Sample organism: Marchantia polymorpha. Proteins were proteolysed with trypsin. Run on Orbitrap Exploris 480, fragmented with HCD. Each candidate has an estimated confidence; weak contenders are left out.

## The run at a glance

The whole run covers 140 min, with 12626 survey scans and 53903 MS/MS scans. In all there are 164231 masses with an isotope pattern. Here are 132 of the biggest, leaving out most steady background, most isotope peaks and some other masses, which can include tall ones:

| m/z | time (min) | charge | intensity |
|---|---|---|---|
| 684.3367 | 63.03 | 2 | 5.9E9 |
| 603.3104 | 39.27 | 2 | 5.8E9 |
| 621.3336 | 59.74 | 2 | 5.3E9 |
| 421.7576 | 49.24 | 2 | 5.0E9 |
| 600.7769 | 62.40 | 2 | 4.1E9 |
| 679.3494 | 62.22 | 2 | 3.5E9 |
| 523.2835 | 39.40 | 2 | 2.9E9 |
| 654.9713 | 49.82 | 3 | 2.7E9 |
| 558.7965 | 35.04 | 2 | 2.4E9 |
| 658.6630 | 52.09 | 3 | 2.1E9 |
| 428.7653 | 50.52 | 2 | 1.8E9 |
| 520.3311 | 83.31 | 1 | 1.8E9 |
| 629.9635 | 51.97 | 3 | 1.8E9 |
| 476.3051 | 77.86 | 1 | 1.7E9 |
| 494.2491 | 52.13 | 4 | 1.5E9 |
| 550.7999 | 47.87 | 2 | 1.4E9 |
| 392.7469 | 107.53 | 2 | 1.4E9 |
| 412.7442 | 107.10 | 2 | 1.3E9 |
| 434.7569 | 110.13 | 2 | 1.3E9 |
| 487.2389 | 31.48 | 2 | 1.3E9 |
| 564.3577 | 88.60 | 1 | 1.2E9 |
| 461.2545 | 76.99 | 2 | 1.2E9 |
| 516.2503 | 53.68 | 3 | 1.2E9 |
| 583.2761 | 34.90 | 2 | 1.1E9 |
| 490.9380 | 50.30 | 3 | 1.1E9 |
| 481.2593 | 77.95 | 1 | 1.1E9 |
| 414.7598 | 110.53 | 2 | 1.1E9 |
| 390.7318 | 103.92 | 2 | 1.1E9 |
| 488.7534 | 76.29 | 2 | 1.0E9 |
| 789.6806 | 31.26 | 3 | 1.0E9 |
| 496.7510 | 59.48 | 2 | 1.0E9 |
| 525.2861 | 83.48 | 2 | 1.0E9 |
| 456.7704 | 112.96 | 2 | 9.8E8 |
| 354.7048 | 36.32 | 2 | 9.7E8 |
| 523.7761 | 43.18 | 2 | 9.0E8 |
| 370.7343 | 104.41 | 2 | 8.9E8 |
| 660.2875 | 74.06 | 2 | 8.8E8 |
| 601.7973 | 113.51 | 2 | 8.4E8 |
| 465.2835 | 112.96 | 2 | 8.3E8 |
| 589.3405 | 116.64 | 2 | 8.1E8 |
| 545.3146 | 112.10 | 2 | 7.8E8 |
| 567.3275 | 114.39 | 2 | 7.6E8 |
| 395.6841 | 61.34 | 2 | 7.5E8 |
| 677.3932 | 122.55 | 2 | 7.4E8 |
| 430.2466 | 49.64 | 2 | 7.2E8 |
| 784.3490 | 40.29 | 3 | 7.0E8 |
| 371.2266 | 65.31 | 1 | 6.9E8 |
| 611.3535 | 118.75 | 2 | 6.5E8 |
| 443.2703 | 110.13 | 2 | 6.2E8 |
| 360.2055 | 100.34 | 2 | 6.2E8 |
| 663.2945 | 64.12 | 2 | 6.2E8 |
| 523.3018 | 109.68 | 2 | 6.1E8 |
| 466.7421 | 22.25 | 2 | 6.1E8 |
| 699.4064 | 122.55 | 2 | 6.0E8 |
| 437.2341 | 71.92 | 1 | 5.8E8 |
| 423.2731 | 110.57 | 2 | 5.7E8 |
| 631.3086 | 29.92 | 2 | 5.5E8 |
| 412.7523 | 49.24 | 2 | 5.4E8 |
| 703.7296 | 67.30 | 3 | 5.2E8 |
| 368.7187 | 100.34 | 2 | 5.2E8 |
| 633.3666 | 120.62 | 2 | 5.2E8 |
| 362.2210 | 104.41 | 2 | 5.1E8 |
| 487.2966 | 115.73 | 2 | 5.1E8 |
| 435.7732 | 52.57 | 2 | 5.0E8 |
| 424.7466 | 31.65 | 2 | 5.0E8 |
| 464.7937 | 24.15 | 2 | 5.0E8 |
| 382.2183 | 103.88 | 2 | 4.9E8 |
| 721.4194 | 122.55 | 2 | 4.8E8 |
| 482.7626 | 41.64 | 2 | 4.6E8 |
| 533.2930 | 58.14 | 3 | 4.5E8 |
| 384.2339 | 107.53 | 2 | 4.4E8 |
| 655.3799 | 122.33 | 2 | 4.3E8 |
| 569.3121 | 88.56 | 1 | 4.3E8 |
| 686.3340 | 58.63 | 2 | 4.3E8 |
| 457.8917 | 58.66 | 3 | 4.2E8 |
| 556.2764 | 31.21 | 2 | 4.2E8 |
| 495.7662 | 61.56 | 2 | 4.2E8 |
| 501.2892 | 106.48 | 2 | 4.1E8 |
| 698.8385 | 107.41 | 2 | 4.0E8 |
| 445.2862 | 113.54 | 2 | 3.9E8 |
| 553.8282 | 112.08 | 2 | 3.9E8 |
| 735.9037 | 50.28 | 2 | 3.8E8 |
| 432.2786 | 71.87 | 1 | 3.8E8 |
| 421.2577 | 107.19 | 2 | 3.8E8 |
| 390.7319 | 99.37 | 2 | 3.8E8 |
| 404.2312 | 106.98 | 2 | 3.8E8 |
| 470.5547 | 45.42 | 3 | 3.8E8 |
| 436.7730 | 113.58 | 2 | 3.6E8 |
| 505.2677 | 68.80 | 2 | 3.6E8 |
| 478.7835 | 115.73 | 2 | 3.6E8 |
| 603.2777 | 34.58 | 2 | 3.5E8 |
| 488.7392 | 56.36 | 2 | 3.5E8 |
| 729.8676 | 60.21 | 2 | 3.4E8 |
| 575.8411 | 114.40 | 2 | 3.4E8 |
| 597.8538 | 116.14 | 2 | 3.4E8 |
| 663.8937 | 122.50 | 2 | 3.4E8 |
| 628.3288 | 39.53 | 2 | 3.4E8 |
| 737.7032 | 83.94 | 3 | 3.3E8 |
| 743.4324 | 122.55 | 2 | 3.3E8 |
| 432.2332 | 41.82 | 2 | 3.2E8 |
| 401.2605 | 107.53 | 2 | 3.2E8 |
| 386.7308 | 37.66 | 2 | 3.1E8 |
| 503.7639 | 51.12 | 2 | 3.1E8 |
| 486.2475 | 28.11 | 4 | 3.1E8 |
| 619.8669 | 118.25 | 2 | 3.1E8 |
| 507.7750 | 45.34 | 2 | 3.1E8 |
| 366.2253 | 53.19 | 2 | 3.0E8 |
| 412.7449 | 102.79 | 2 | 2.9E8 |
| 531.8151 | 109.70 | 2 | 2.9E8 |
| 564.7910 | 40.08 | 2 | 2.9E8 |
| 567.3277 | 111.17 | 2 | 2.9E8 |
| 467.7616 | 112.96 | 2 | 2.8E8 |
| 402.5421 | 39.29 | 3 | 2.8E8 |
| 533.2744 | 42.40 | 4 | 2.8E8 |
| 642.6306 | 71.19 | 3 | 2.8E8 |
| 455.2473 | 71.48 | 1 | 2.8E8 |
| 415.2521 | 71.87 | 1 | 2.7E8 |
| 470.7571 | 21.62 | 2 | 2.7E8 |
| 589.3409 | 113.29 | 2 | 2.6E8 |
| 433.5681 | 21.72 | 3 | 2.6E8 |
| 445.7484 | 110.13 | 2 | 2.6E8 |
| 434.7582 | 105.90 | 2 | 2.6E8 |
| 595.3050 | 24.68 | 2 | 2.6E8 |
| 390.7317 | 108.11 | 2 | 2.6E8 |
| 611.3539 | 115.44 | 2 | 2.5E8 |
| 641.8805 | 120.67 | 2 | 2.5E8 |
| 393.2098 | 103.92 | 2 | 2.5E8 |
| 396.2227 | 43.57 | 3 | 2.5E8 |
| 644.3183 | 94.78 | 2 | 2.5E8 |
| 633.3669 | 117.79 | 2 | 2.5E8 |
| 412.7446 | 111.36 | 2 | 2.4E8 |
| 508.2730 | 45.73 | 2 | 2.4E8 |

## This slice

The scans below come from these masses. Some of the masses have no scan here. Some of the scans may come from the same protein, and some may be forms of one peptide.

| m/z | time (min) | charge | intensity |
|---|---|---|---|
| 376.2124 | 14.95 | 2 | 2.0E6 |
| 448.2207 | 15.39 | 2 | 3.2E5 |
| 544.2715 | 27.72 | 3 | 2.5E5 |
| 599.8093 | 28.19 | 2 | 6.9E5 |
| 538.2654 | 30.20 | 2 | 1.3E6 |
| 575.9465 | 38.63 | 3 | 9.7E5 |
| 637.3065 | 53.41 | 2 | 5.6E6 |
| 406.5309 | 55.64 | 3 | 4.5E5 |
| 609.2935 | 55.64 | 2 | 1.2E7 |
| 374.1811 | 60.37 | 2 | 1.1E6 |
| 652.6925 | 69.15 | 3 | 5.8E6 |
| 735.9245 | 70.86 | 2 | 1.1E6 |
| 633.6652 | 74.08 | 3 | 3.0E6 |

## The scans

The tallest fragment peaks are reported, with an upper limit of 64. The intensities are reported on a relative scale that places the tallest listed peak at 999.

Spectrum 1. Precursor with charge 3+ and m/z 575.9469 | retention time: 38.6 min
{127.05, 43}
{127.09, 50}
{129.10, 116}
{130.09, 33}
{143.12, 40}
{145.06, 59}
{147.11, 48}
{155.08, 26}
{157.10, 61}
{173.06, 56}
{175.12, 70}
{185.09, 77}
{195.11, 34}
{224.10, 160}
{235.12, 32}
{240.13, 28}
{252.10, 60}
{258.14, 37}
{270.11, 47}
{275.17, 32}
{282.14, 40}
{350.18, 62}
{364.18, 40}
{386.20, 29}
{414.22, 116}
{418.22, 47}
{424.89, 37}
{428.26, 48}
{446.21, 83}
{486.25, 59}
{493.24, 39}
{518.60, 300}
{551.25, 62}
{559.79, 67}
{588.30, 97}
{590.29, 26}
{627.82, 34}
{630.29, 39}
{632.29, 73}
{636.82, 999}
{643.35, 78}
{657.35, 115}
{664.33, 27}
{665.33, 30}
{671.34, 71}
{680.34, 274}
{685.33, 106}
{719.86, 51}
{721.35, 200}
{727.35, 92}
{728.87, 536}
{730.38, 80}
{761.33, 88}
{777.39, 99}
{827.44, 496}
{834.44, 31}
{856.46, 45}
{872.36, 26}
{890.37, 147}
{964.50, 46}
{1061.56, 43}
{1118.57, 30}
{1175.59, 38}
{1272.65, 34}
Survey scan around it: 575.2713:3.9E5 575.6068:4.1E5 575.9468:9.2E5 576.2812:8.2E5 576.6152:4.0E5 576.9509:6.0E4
Fragment annotation:
* 175.12 = y_1 +R
* 428.26 = y_4 +GPV
* 643.35 = y_6 +SQ
* 730.38 = y_7 +S
* 827.44 = y_8 +P
* 414.22 = y_8^2
* 964.50 = y_9 +H
* 1061.56 = y_10 +P
* 1118.57 = y_11 +G
* 559.79 = y_11^2
* 1175.59 = y_12 +G
* 588.30 = y_12^2
* 1272.65 = y_13 +P
* 636.82 = y_13^2
* 680.34 = y_14^2 +S
* 728.87 = y_15^2 +P
* 486.25 = y_15^3
* 777.39 = y_16^2 +P
* 518.60 = y_16^3
* 173.06 = b_2 +N(deam)G
* 270.11 = b_3 +P
* 551.25 = b_6 +PSP
* 627.82 = y_13-H2O^2
* 671.34 = y_14-H2O^2
* 719.86 = y_15-H2O^2
* 252.10 = b_3-H2O
* 145.06 = a_2
* 127.09 = int. GP-CO
* 155.08 = int. GP
* 157.10 = int. PS-CO
* 185.09 = int. PS
* 195.11 = int. PP
* 235.12 = int. PH
* 282.14 = int. PPS
* 446.21 = int. PGGPH
* 493.24 = int. PPSPGG
Likeliest peptide: N(deam)GPPSPGGPHPSSQGPVR (prob. 95%)
Source protein: LysM domain-containing protein (AXG93_4448s1050, A0A176VD03)

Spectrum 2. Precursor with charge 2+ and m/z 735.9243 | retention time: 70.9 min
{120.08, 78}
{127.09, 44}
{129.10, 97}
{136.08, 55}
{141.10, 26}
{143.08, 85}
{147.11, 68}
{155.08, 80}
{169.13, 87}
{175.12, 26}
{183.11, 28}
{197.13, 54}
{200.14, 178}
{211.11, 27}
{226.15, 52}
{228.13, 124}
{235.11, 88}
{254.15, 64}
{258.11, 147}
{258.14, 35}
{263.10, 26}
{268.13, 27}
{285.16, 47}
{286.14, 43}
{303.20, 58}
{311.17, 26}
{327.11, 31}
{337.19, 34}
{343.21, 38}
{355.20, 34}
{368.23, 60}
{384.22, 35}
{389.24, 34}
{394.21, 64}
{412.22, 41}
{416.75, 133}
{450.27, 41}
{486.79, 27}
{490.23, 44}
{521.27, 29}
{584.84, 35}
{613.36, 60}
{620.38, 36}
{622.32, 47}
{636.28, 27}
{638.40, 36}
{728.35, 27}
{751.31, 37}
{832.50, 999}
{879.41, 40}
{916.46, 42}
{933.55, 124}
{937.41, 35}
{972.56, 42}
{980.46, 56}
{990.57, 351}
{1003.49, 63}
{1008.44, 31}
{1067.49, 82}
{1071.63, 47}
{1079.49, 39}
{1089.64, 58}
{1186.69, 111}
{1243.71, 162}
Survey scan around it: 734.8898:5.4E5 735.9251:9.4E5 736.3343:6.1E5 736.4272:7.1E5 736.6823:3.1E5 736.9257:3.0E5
Fragment annotation:
* 175.12 = y_1 +R
* 343.21 = y_3 +AP
* 638.40 = y_6 +PVV
* 368.23 = y_7^2 +P
* 832.50 = y_8 +P
* 416.75 = y_8^2
* 933.55 = y_9 +T
* 990.57 = y_10 +G
* 1089.64 = y_11 +V
* 1186.69 = y_12 +P
* 1243.71 = y_13 +G
* 228.13 = b_2 +NI
* 285.16 = b_3 +G
* 972.56 = y_10-H2O
* 486.79 = y_10-H2O^2
* 1071.63 = y_11-H2O
* 584.84 = y_12-H2O^2
* 613.36 = y_13-H2O^2
* 211.11 = b_2-NH3
* 268.13 = b_3-NH3
* 521.27 = b_6-NH3
* 622.32 = b_7-NH3
* 200.14 = a_2
* 127.09 = int. GP-CO
* 155.08 = int. GP
* 169.13 = int. PV-CO
* 197.13 = int. PV
* 254.15 = int. GPV
* 258.14 = int. VGT
* 311.17 = int. GPVG
* 355.20 = int. PVGT
Likeliest peptide: NIGPVGTPPPVVAPR (prob. 99%)
Source protein: LysM domain-containing protein (AXG93_4448s1050, A0A176VD03)

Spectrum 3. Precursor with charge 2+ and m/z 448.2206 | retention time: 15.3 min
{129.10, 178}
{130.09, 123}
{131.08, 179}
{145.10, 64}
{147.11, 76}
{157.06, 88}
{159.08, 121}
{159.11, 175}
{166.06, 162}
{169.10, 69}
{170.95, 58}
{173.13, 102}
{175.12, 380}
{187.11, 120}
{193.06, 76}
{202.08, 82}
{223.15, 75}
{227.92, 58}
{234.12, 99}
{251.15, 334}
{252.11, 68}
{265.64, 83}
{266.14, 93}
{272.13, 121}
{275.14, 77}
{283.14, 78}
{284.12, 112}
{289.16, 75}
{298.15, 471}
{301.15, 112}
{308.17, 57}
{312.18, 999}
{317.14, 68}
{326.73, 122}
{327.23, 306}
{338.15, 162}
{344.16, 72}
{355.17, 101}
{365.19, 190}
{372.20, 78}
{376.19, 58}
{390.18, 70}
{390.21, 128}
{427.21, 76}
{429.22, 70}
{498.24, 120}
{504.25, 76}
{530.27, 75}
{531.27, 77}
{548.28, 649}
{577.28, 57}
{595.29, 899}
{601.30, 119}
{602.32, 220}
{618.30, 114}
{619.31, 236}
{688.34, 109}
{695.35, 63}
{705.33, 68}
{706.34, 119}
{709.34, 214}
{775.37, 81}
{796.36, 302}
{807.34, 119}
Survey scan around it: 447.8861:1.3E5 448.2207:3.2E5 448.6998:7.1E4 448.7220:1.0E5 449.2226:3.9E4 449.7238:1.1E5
Fragment annotation:
* 175.12 = y_1 +R
* 312.18 = y_2 +H
* 427.21 = y_3 +D
* 498.24 = y_4 +A
* 595.29 = y_5 +P
* 298.15 = y_5^2
* 709.34 = y_6 +N
* 355.17 = y_6^2
* 796.36 = y_7 +S
* 187.11 = b_2 +VS
* 577.28 = y_5-H2O
* 390.18 = y_7-NH3^2
* 169.10 = b_2-H2O
* 283.14 = b_3-H2O
* 284.12 = b_3-NH3
* 159.11 = a_2
* 202.08 = int. SN
Likeliest peptide: VSNPADHR (prob. 99%)
Source protein: LysM domain-containing protein (AXG93_4448s1050, A0A176VD03)

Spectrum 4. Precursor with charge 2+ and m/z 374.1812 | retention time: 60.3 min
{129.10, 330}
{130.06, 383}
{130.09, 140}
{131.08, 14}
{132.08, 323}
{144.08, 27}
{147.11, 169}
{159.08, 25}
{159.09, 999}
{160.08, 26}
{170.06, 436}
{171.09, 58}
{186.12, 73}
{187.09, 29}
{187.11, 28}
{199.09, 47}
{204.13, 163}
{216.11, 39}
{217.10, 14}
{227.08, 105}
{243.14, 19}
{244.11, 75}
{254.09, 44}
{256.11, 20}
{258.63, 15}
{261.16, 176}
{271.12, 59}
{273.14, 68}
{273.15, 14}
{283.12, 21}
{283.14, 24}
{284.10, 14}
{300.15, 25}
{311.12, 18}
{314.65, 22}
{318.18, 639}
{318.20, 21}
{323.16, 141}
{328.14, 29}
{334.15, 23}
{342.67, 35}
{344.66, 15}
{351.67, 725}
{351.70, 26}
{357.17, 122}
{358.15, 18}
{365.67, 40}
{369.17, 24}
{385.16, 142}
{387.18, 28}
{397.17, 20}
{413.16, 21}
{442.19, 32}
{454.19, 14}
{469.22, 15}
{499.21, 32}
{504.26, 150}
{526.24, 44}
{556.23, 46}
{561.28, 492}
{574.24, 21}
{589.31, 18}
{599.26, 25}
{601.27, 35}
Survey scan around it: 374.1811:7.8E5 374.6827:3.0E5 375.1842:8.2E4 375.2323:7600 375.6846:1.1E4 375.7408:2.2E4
Fragment annotation:
* 147.11 = y_1 +K
* 204.13 = y_2 +G
* 261.16 = y_3 +G
* 318.18 = y_4 +G
* 504.26 = y_5 +W
* 561.28 = y_6 +G
* 244.11 = b_2 +WG
* 129.10 = y_1-H2O
* 130.09 = y_1-NH3
* 186.12 = y_2-H2O
* 187.11 = y_2-NH3
* 243.14 = y_3-H2O
* 216.11 = a_2
* 365.67 = prec-NH3^2
* 358.15 = int. GWGG
* 159.09 = imm. W
Likeliest peptide: WGWGGGK (prob. 99%)
Source protein: LysM domain-containing protein (AXG93_4448s1050, A0A176VD03)

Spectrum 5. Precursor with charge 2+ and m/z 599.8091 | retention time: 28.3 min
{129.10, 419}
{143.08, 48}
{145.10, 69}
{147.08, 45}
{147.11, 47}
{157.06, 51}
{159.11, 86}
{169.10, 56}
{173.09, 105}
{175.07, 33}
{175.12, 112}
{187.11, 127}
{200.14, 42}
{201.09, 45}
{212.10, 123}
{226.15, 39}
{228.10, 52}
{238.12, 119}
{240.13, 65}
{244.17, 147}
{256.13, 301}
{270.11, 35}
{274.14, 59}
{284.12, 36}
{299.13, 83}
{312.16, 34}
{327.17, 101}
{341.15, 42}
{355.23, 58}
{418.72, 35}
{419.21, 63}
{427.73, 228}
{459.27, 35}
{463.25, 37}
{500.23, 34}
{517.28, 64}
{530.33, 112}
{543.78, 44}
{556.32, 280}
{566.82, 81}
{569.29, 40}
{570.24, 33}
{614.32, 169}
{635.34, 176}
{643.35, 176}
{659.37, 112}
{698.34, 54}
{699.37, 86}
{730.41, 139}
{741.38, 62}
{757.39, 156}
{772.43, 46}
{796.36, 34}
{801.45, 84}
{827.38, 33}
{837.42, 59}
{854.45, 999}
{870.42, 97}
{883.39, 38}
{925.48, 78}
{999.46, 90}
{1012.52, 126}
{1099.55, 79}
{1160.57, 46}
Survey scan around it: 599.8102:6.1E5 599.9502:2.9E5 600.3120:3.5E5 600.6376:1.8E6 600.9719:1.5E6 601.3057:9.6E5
Fragment annotation:
* 175.12 = y_1 +R
* 459.27 = y_5
* 556.32 = y_6 +P
* 643.35 = y_7 +S
* 757.39 = y_8 +N
* 854.45 = y_9 +P
* 427.73 = y_9^2
* 925.48 = y_10 +A
* 463.25 = y_10^2
* 1012.52 = y_11 +S
* 1099.55 = y_12 +S
* 187.11 = b_2 +VS
* 274.14 = b_3 +S
* 837.42 = y_9-NH3
* 418.72 = y_9-H2O^2
* 419.21 = y_9-NH3^2
* 169.10 = b_2-H2O
* 256.13 = b_3-H2O
* 327.17 = b_4-H2O
* 159.11 = a_2
* 147.08 = int. SS-CO
* 157.06 = int. SS-H2O
* 175.07 = int. SS
* 212.10 = int. PN
* 299.13 = int. PNS
Likeliest peptide: VSSAPNSPGGVAR (prob. 99%)
Source protein: LysM domain-containing protein (AXG93_4448s1050, A0A176VD03)

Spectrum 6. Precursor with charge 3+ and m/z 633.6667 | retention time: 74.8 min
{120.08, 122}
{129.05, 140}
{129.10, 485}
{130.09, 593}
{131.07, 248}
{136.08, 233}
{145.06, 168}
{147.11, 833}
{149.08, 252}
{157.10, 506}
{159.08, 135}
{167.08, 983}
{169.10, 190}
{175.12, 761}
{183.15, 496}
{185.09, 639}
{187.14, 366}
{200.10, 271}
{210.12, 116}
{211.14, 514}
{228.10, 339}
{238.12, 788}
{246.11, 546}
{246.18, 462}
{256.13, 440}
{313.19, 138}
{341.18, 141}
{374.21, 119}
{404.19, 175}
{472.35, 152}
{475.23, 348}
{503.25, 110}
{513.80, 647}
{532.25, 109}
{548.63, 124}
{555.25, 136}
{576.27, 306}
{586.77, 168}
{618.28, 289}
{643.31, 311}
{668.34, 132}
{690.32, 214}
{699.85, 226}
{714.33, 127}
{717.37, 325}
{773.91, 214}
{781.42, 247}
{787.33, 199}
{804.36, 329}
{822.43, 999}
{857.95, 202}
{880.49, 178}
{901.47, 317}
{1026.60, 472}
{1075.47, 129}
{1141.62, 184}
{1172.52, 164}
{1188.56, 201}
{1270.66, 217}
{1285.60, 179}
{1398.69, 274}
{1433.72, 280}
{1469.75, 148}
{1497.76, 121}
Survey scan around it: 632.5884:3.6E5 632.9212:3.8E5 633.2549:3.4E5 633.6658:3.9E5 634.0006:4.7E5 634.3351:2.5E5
Fragment annotation:
* 147.11 = y_1 +K
* 246.18 = y_2 +V
* 472.35 = y_4 +LL
* 1026.60 = y_9
* 513.80 = y_9^2
* 1141.62 = y_10 +D
* 1270.66 = y_11 +E
* 1433.72 = y_12 +Y
* 717.37 = y_12^2
* 773.91 = y_13^2 +L
* 822.43 = y_14^2 +P
* 548.63 = y_14^3
* 857.95 = y_15^2 +A
* 901.47 = y_16^2 +S
* 185.09 = b_2 +PS
* 256.13 = b_3 +A
* 714.33 = b_13^2
* 129.10 = y_1-H2O
* 130.09 = y_1-NH3
* 167.08 = b_2-H2O
* 238.12 = b_3-H2O
* 157.10 = a_2
* 159.08 = int. SA
* 169.10 = int. AP
* 183.15 = int. PL-CO
* 211.14 = int. PL
* 374.21 = int. PLY
* 503.25 = int. PLYE
* 555.25 = int. PERGD
* 618.28 = int. PLYED
* 668.34 = int. PERGDL
* 136.08 = imm. Y
Likeliest peptide: PSAPLYEDPERGDLLVK (prob. 99%)
Source protein: LysM domain-containing protein (AXG93_4448s1050, A0A176VD03)

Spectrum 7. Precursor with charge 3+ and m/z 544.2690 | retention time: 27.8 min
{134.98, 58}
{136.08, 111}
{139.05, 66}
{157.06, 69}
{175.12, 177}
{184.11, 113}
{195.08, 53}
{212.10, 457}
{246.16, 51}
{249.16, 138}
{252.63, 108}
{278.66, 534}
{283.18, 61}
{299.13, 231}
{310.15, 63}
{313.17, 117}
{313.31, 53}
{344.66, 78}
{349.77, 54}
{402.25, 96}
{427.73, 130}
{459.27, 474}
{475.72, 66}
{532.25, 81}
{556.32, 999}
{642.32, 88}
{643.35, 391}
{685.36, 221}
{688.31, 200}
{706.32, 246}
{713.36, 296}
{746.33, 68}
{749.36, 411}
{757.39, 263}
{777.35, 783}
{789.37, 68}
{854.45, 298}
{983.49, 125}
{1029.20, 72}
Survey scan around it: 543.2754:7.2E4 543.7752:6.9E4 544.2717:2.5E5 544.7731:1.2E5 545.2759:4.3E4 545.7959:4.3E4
Relative to scan 5, this peptide measures about 432.18 Da heavier. The peaks in common include that scan's y_1, y_5, y_6, y_7, y_8, y_9 and y_9^2. Moved by the same mass: scan 5's b_3 to 706.32 (b_6 here).
Fragment annotation:
* 175.12 = y_1 +R
* 246.16 = y_2 +A
* 402.25 = y_4 +GV
* 459.27 = y_5 +G
* 556.32 = y_6 +P
* 278.66 = y_6^2
* 643.35 = y_7 +S
* 757.39 = y_8 +N
* 854.45 = y_9 +P
* 427.73 = y_9^2
* 532.25 = b_4
* 310.15 = b_5^2 +S
* 706.32 = b_6 +S
* 777.35 = b_7 +A
* 313.17 = y_7-H2O^2
* 642.32 = b_6-CH4SO
* 688.31 = b_6-H2O
* 344.66 = b_6-H2O^2
* 713.36 = b_7-CH4SO
* 749.36 = a_7
* 184.11 = int. PN-CO
* 212.10 = int. PN
* 299.13 = int. PNS
Likeliest peptide: REM(ox)VSSAPNSPGGVAR (prob. 99%)
Source protein: LysM domain-containing protein (AXG93_4448s1050, A0A176VD03)

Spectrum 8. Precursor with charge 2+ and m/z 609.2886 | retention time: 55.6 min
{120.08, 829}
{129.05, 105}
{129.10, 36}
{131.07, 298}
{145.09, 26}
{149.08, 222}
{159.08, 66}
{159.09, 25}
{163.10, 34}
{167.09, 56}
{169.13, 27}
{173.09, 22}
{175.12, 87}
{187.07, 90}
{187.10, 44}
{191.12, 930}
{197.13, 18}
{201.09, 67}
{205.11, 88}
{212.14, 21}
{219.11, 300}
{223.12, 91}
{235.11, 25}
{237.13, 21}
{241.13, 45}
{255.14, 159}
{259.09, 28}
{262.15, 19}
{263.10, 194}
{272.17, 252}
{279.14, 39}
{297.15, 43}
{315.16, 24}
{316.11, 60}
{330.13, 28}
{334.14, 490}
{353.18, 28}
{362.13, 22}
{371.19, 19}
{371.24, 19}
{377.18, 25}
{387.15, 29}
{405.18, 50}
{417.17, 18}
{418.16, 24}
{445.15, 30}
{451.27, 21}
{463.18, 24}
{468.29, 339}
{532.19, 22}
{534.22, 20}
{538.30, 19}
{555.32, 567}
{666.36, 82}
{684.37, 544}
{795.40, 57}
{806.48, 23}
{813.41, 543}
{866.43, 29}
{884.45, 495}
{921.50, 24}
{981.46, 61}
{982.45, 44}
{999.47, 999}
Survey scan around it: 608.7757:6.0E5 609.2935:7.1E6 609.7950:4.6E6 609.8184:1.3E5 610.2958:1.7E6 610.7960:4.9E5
Fragment annotation:
* 175.12 = y_1 +R
* 272.17 = y_2 +P
* 371.24 = y_3 +V
* 468.29 = y_4 +P
* 555.32 = y_5 +S
* 684.37 = y_6 +E
* 813.41 = y_7 +E
* 884.45 = y_8 +A
* 999.47 = y_9 +D
* 219.11 = b_2 +AF
* 334.14 = b_3 +D
* 405.18 = b_4 +A
* 534.22 = b_5 +E
* 255.14 = y_2-NH3
* 451.27 = y_4-NH3
* 538.30 = y_5-NH3
* 666.36 = y_6-H2O
* 795.40 = y_7-H2O
* 866.43 = y_8-H2O
* 981.46 = y_9-H2O
* 982.45 = y_9-NH3
* 191.12 = a_2
* 377.18 = a_4
* 159.08 = int. DA-CO
* 169.13 = int. PV-CO
* 173.09 = int. AE-CO
* 187.07 = int. DA
* 197.13 = int. PV
* 201.09 = int. AE
* 235.11 = int. FD-CO
* 259.09 = int. EE
* 263.10 = int. FD
* 316.11 = int. DAE
* 330.13 = int. AEE
* 445.15 = int. DAEE
* 463.18 = int. FDAE
* 120.08 = imm. F
Likeliest peptide: AFDAEESPVPR (prob. 90%)
Source protein: LysM domain-containing protein (AXG93_4448s1050, A0A176VD03)

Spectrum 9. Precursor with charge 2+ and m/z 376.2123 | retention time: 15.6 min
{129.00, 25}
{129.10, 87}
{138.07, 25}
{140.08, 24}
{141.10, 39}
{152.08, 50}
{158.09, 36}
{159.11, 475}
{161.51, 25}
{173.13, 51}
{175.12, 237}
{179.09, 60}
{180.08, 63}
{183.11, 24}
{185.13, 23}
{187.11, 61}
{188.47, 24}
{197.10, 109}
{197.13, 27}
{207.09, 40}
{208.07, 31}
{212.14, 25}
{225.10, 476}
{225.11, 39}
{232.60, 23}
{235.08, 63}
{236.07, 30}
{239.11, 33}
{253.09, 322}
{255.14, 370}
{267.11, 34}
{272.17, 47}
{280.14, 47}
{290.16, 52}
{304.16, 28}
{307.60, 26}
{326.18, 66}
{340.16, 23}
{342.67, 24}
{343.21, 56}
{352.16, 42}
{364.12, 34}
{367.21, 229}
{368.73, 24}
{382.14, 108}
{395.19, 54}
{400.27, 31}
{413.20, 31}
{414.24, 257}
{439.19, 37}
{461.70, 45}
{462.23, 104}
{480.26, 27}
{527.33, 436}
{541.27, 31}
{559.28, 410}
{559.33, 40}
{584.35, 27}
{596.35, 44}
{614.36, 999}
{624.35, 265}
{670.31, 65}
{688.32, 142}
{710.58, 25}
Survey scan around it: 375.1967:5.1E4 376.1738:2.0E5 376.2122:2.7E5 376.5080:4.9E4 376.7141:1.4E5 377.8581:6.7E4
Fragment annotation:
* 175.12 = y_1 +R
* 272.17 = y_2 +P
* 343.21 = y_3 +A
* 414.24 = y_4 +A
* 527.33 = y_5 +I
* 614.36 = y_6 +S
* 225.10 = b_2 +HS
* 480.26 = b_5 +IAA
* 158.09 = y_1-NH3
* 255.14 = y_2-NH3
* 326.18 = y_3-NH3
* 596.35 = y_6-H2O
* 207.09 = b_2-H2O
* 197.10 = a_2
* 367.21 = prec-H2O^2
* 185.13 = int. IA
Likeliest peptide: HSIAAPR (prob. 99%)
Source protein: LysM domain-containing protein (AXG93_4448s1050, A0A176VD03)

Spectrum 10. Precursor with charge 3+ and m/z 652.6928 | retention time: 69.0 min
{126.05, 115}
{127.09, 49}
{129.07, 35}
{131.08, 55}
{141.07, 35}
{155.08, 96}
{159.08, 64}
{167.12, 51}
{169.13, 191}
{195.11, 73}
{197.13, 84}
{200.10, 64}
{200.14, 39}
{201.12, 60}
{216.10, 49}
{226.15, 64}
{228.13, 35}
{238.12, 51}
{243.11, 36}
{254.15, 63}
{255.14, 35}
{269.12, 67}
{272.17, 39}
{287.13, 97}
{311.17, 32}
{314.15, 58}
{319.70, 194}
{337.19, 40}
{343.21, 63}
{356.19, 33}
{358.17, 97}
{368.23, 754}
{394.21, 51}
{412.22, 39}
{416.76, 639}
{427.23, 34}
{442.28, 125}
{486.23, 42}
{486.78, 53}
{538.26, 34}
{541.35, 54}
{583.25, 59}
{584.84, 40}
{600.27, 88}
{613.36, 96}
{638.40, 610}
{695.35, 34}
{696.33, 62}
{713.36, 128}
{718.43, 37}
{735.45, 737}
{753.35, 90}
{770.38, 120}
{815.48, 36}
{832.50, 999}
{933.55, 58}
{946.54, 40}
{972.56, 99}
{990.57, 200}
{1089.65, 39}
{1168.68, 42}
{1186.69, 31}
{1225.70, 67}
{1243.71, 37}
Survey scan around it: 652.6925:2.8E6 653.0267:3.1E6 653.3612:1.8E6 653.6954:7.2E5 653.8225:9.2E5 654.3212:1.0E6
Against scan 2, this peptide measures about 485.22 Da heavier. Recurring here: scan 2's y_7^2, y_8, y_8^2, y_9, y_10, y_11, y_12 and y_13. Moved by the same mass: scan 2's b_2 to 713.36 (b_7 here), b_3 to 770.38 (b_8 here).
Fragment annotation:
* 272.17 = y_2 +PR
* 343.21 = y_3 +A
* 442.28 = y_4 +V
* 541.35 = y_5 +V
* 638.40 = y_6 +P
* 319.70 = y_6^2
* 735.45 = y_7 +P
* 368.23 = y_7^2
* 832.50 = y_8 +P
* 416.76 = y_8^2
* 933.55 = y_9 +T
* 990.57 = y_10 +G
* 1089.65 = y_11 +V
* 1186.69 = y_12 +P
* 1243.71 = y_13 +G
* 159.08 = b_2 +AS
* 287.13 = b_3 +Q
* 358.17 = b_4 +A
* 486.23 = b_5 +Q
* 600.27 = b_6 +N
* 713.36 = b_7 +I
* 770.38 = b_8 +G
* 255.14 = y_2-NH3
* 718.43 = y_7-NH3
* 815.48 = y_8-NH3
* 972.56 = y_10-H2O
* 486.78 = y_10-H2O^2
* 1168.68 = y_12-H2O
* 584.84 = y_12-H2O^2
* 1225.70 = y_13-H2O
* 613.36 = y_13-H2O^2
* 141.07 = b_2-H2O
* 269.12 = b_3-H2O
* 583.25 = b_6-NH3
* 695.35 = b_7-H2O
* 696.33 = b_7-NH3
* 753.35 = b_8-NH3
* 131.08 = a_2
* 127.09 = int. GP-CO
* 155.08 = int. GP
* 167.12 = int. PP-CO
* 169.13 = int. PV-CO
* 195.11 = int. PP
* 197.13 = int. PV
* 200.10 = int. QA
* 200.14 = int. NI-CO
* 216.10 = int. SQ
* 228.13 = int. NI
* 243.11 = int. QN
* 254.15 = int. GPV
* 311.17 = int. GPVG
* 314.15 = int. AQN
* 356.19 = int. QNI
* 427.23 = int. AQNI
Likeliest peptide: ASQAQNIGPVGTPPPVVAPR (prob. 99%)
Source protein: LysM domain-containing protein (AXG93_4448s1050, A0A176VD03)

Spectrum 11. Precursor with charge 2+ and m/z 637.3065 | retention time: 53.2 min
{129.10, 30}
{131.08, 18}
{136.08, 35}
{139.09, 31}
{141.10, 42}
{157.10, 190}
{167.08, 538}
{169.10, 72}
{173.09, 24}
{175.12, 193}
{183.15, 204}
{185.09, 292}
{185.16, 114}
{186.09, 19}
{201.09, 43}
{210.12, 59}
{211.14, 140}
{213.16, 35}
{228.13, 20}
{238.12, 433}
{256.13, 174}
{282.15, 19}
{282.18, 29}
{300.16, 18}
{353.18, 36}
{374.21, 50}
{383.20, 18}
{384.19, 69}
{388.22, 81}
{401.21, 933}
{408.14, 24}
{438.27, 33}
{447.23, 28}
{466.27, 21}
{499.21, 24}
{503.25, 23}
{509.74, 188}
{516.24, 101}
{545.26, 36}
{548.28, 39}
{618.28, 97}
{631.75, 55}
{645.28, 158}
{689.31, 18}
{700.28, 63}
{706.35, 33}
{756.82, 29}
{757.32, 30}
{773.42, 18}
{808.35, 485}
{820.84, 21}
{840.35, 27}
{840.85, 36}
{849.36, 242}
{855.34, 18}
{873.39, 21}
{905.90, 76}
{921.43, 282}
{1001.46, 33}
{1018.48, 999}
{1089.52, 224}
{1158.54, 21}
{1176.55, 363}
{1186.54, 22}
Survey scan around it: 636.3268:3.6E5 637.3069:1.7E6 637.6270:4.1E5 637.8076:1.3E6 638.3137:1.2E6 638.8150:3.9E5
Compared with scan 6, the neutral mass is about 625.38 Da lighter. Shared peaks include scan 6's b_2 and b_3. Shifted by that mass, divided by the ion's charge: that scan's y_9 to 401.21 (y_3 here), y_10 to 516.24 (y_4 here), y_11 to 645.28 (y_5 here), y_12 to 808.35 (y_6 here), y_14^2 to 509.74 (y_8^2 here).
Fragment annotation:
* 175.12 = y_1 +R
* 401.21 = y_3 +PE
* 516.24 = y_4 +D
* 645.28 = y_5 +E
* 808.35 = y_6 +Y
* 921.43 = y_7 +L
* 1018.48 = y_8 +P
* 509.74 = y_8^2
* 1089.52 = y_9 +A
* 545.26 = y_9^2
* 1176.55 = y_10 +S
* 185.09 = b_2 +PS
* 256.13 = b_3 +A
* 353.18 = b_4 +P
* 466.27 = b_5 +L
* 873.39 = b_8 +YED
* 383.20 = y_3-H2O
* 384.19 = y_3-NH3
* 499.21 = y_4-NH3
* 1001.46 = y_8-NH3
* 1158.54 = y_10-H2O
* 167.08 = b_2-H2O
* 238.12 = b_3-H2O
* 157.10 = a_2
* 228.13 = a_3
* 438.27 = a_5
* 141.10 = int. AP-CO
* 169.10 = int. AP
* 183.15 = int. PL-CO
* 211.14 = int. PL
* 282.18 = int. APL
* 374.21 = int. PLY
* 408.14 = int. YED
* 503.25 = int. PLYE
* 618.28 = int. PLYED
* 136.08 = imm. Y
Likeliest peptide: PSAPLYEDPER (prob. 99%)
Source protein: LysM domain-containing protein (AXG93_4448s1050, A0A176VD03)

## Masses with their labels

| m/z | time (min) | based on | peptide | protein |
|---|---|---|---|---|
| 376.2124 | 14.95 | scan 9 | HSIAAPR | LysM domain-containing protein (A0A176VD03) |
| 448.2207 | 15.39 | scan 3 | VSNPADHR | LysM domain-containing protein (A0A176VD03) |
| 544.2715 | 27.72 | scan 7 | REM(ox)VSSAPNSPGGVAR | LysM domain-containing protein (A0A176VD03) |
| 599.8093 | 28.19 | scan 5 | VSSAPNSPGGVAR | LysM domain-containing protein (A0A176VD03) |
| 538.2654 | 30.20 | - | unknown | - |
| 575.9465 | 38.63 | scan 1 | N(deam)GPPSPGGPHPSSQGPVR | LysM domain-containing protein (A0A176VD03) |
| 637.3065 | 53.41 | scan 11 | PSAPLYEDPER | LysM domain-containing protein (A0A176VD03) |
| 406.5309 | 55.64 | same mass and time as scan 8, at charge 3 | AFDAEESPVPR | LysM domain-containing protein (A0A176VD03) |
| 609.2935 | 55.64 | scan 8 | AFDAEESPVPR | LysM domain-containing protein (A0A176VD03) |
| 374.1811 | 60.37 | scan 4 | WGWGGGK | LysM domain-containing protein (A0A176VD03) |
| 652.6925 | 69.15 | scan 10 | ASQAQNIGPVGTPPPVVAPR | LysM domain-containing protein (A0A176VD03) |
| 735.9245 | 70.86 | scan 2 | NIGPVGTPPPVVAPR | LysM domain-containing protein (A0A176VD03) |
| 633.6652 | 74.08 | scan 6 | PSAPLYEDPERGDLLVK | LysM domain-containing protein (A0A176VD03) |

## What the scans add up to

- Scans 1, 2, 3, 4, 5, 6, 7, 8, 9, 10 and 11: 11 peptides of LysM domain-containing protein (AXG93_4448s1050, A0A176VD03). These scans cover residues 222-244, 267-286, 311-328, 341-357, 363-380 and 671-678 of its 1783 residues.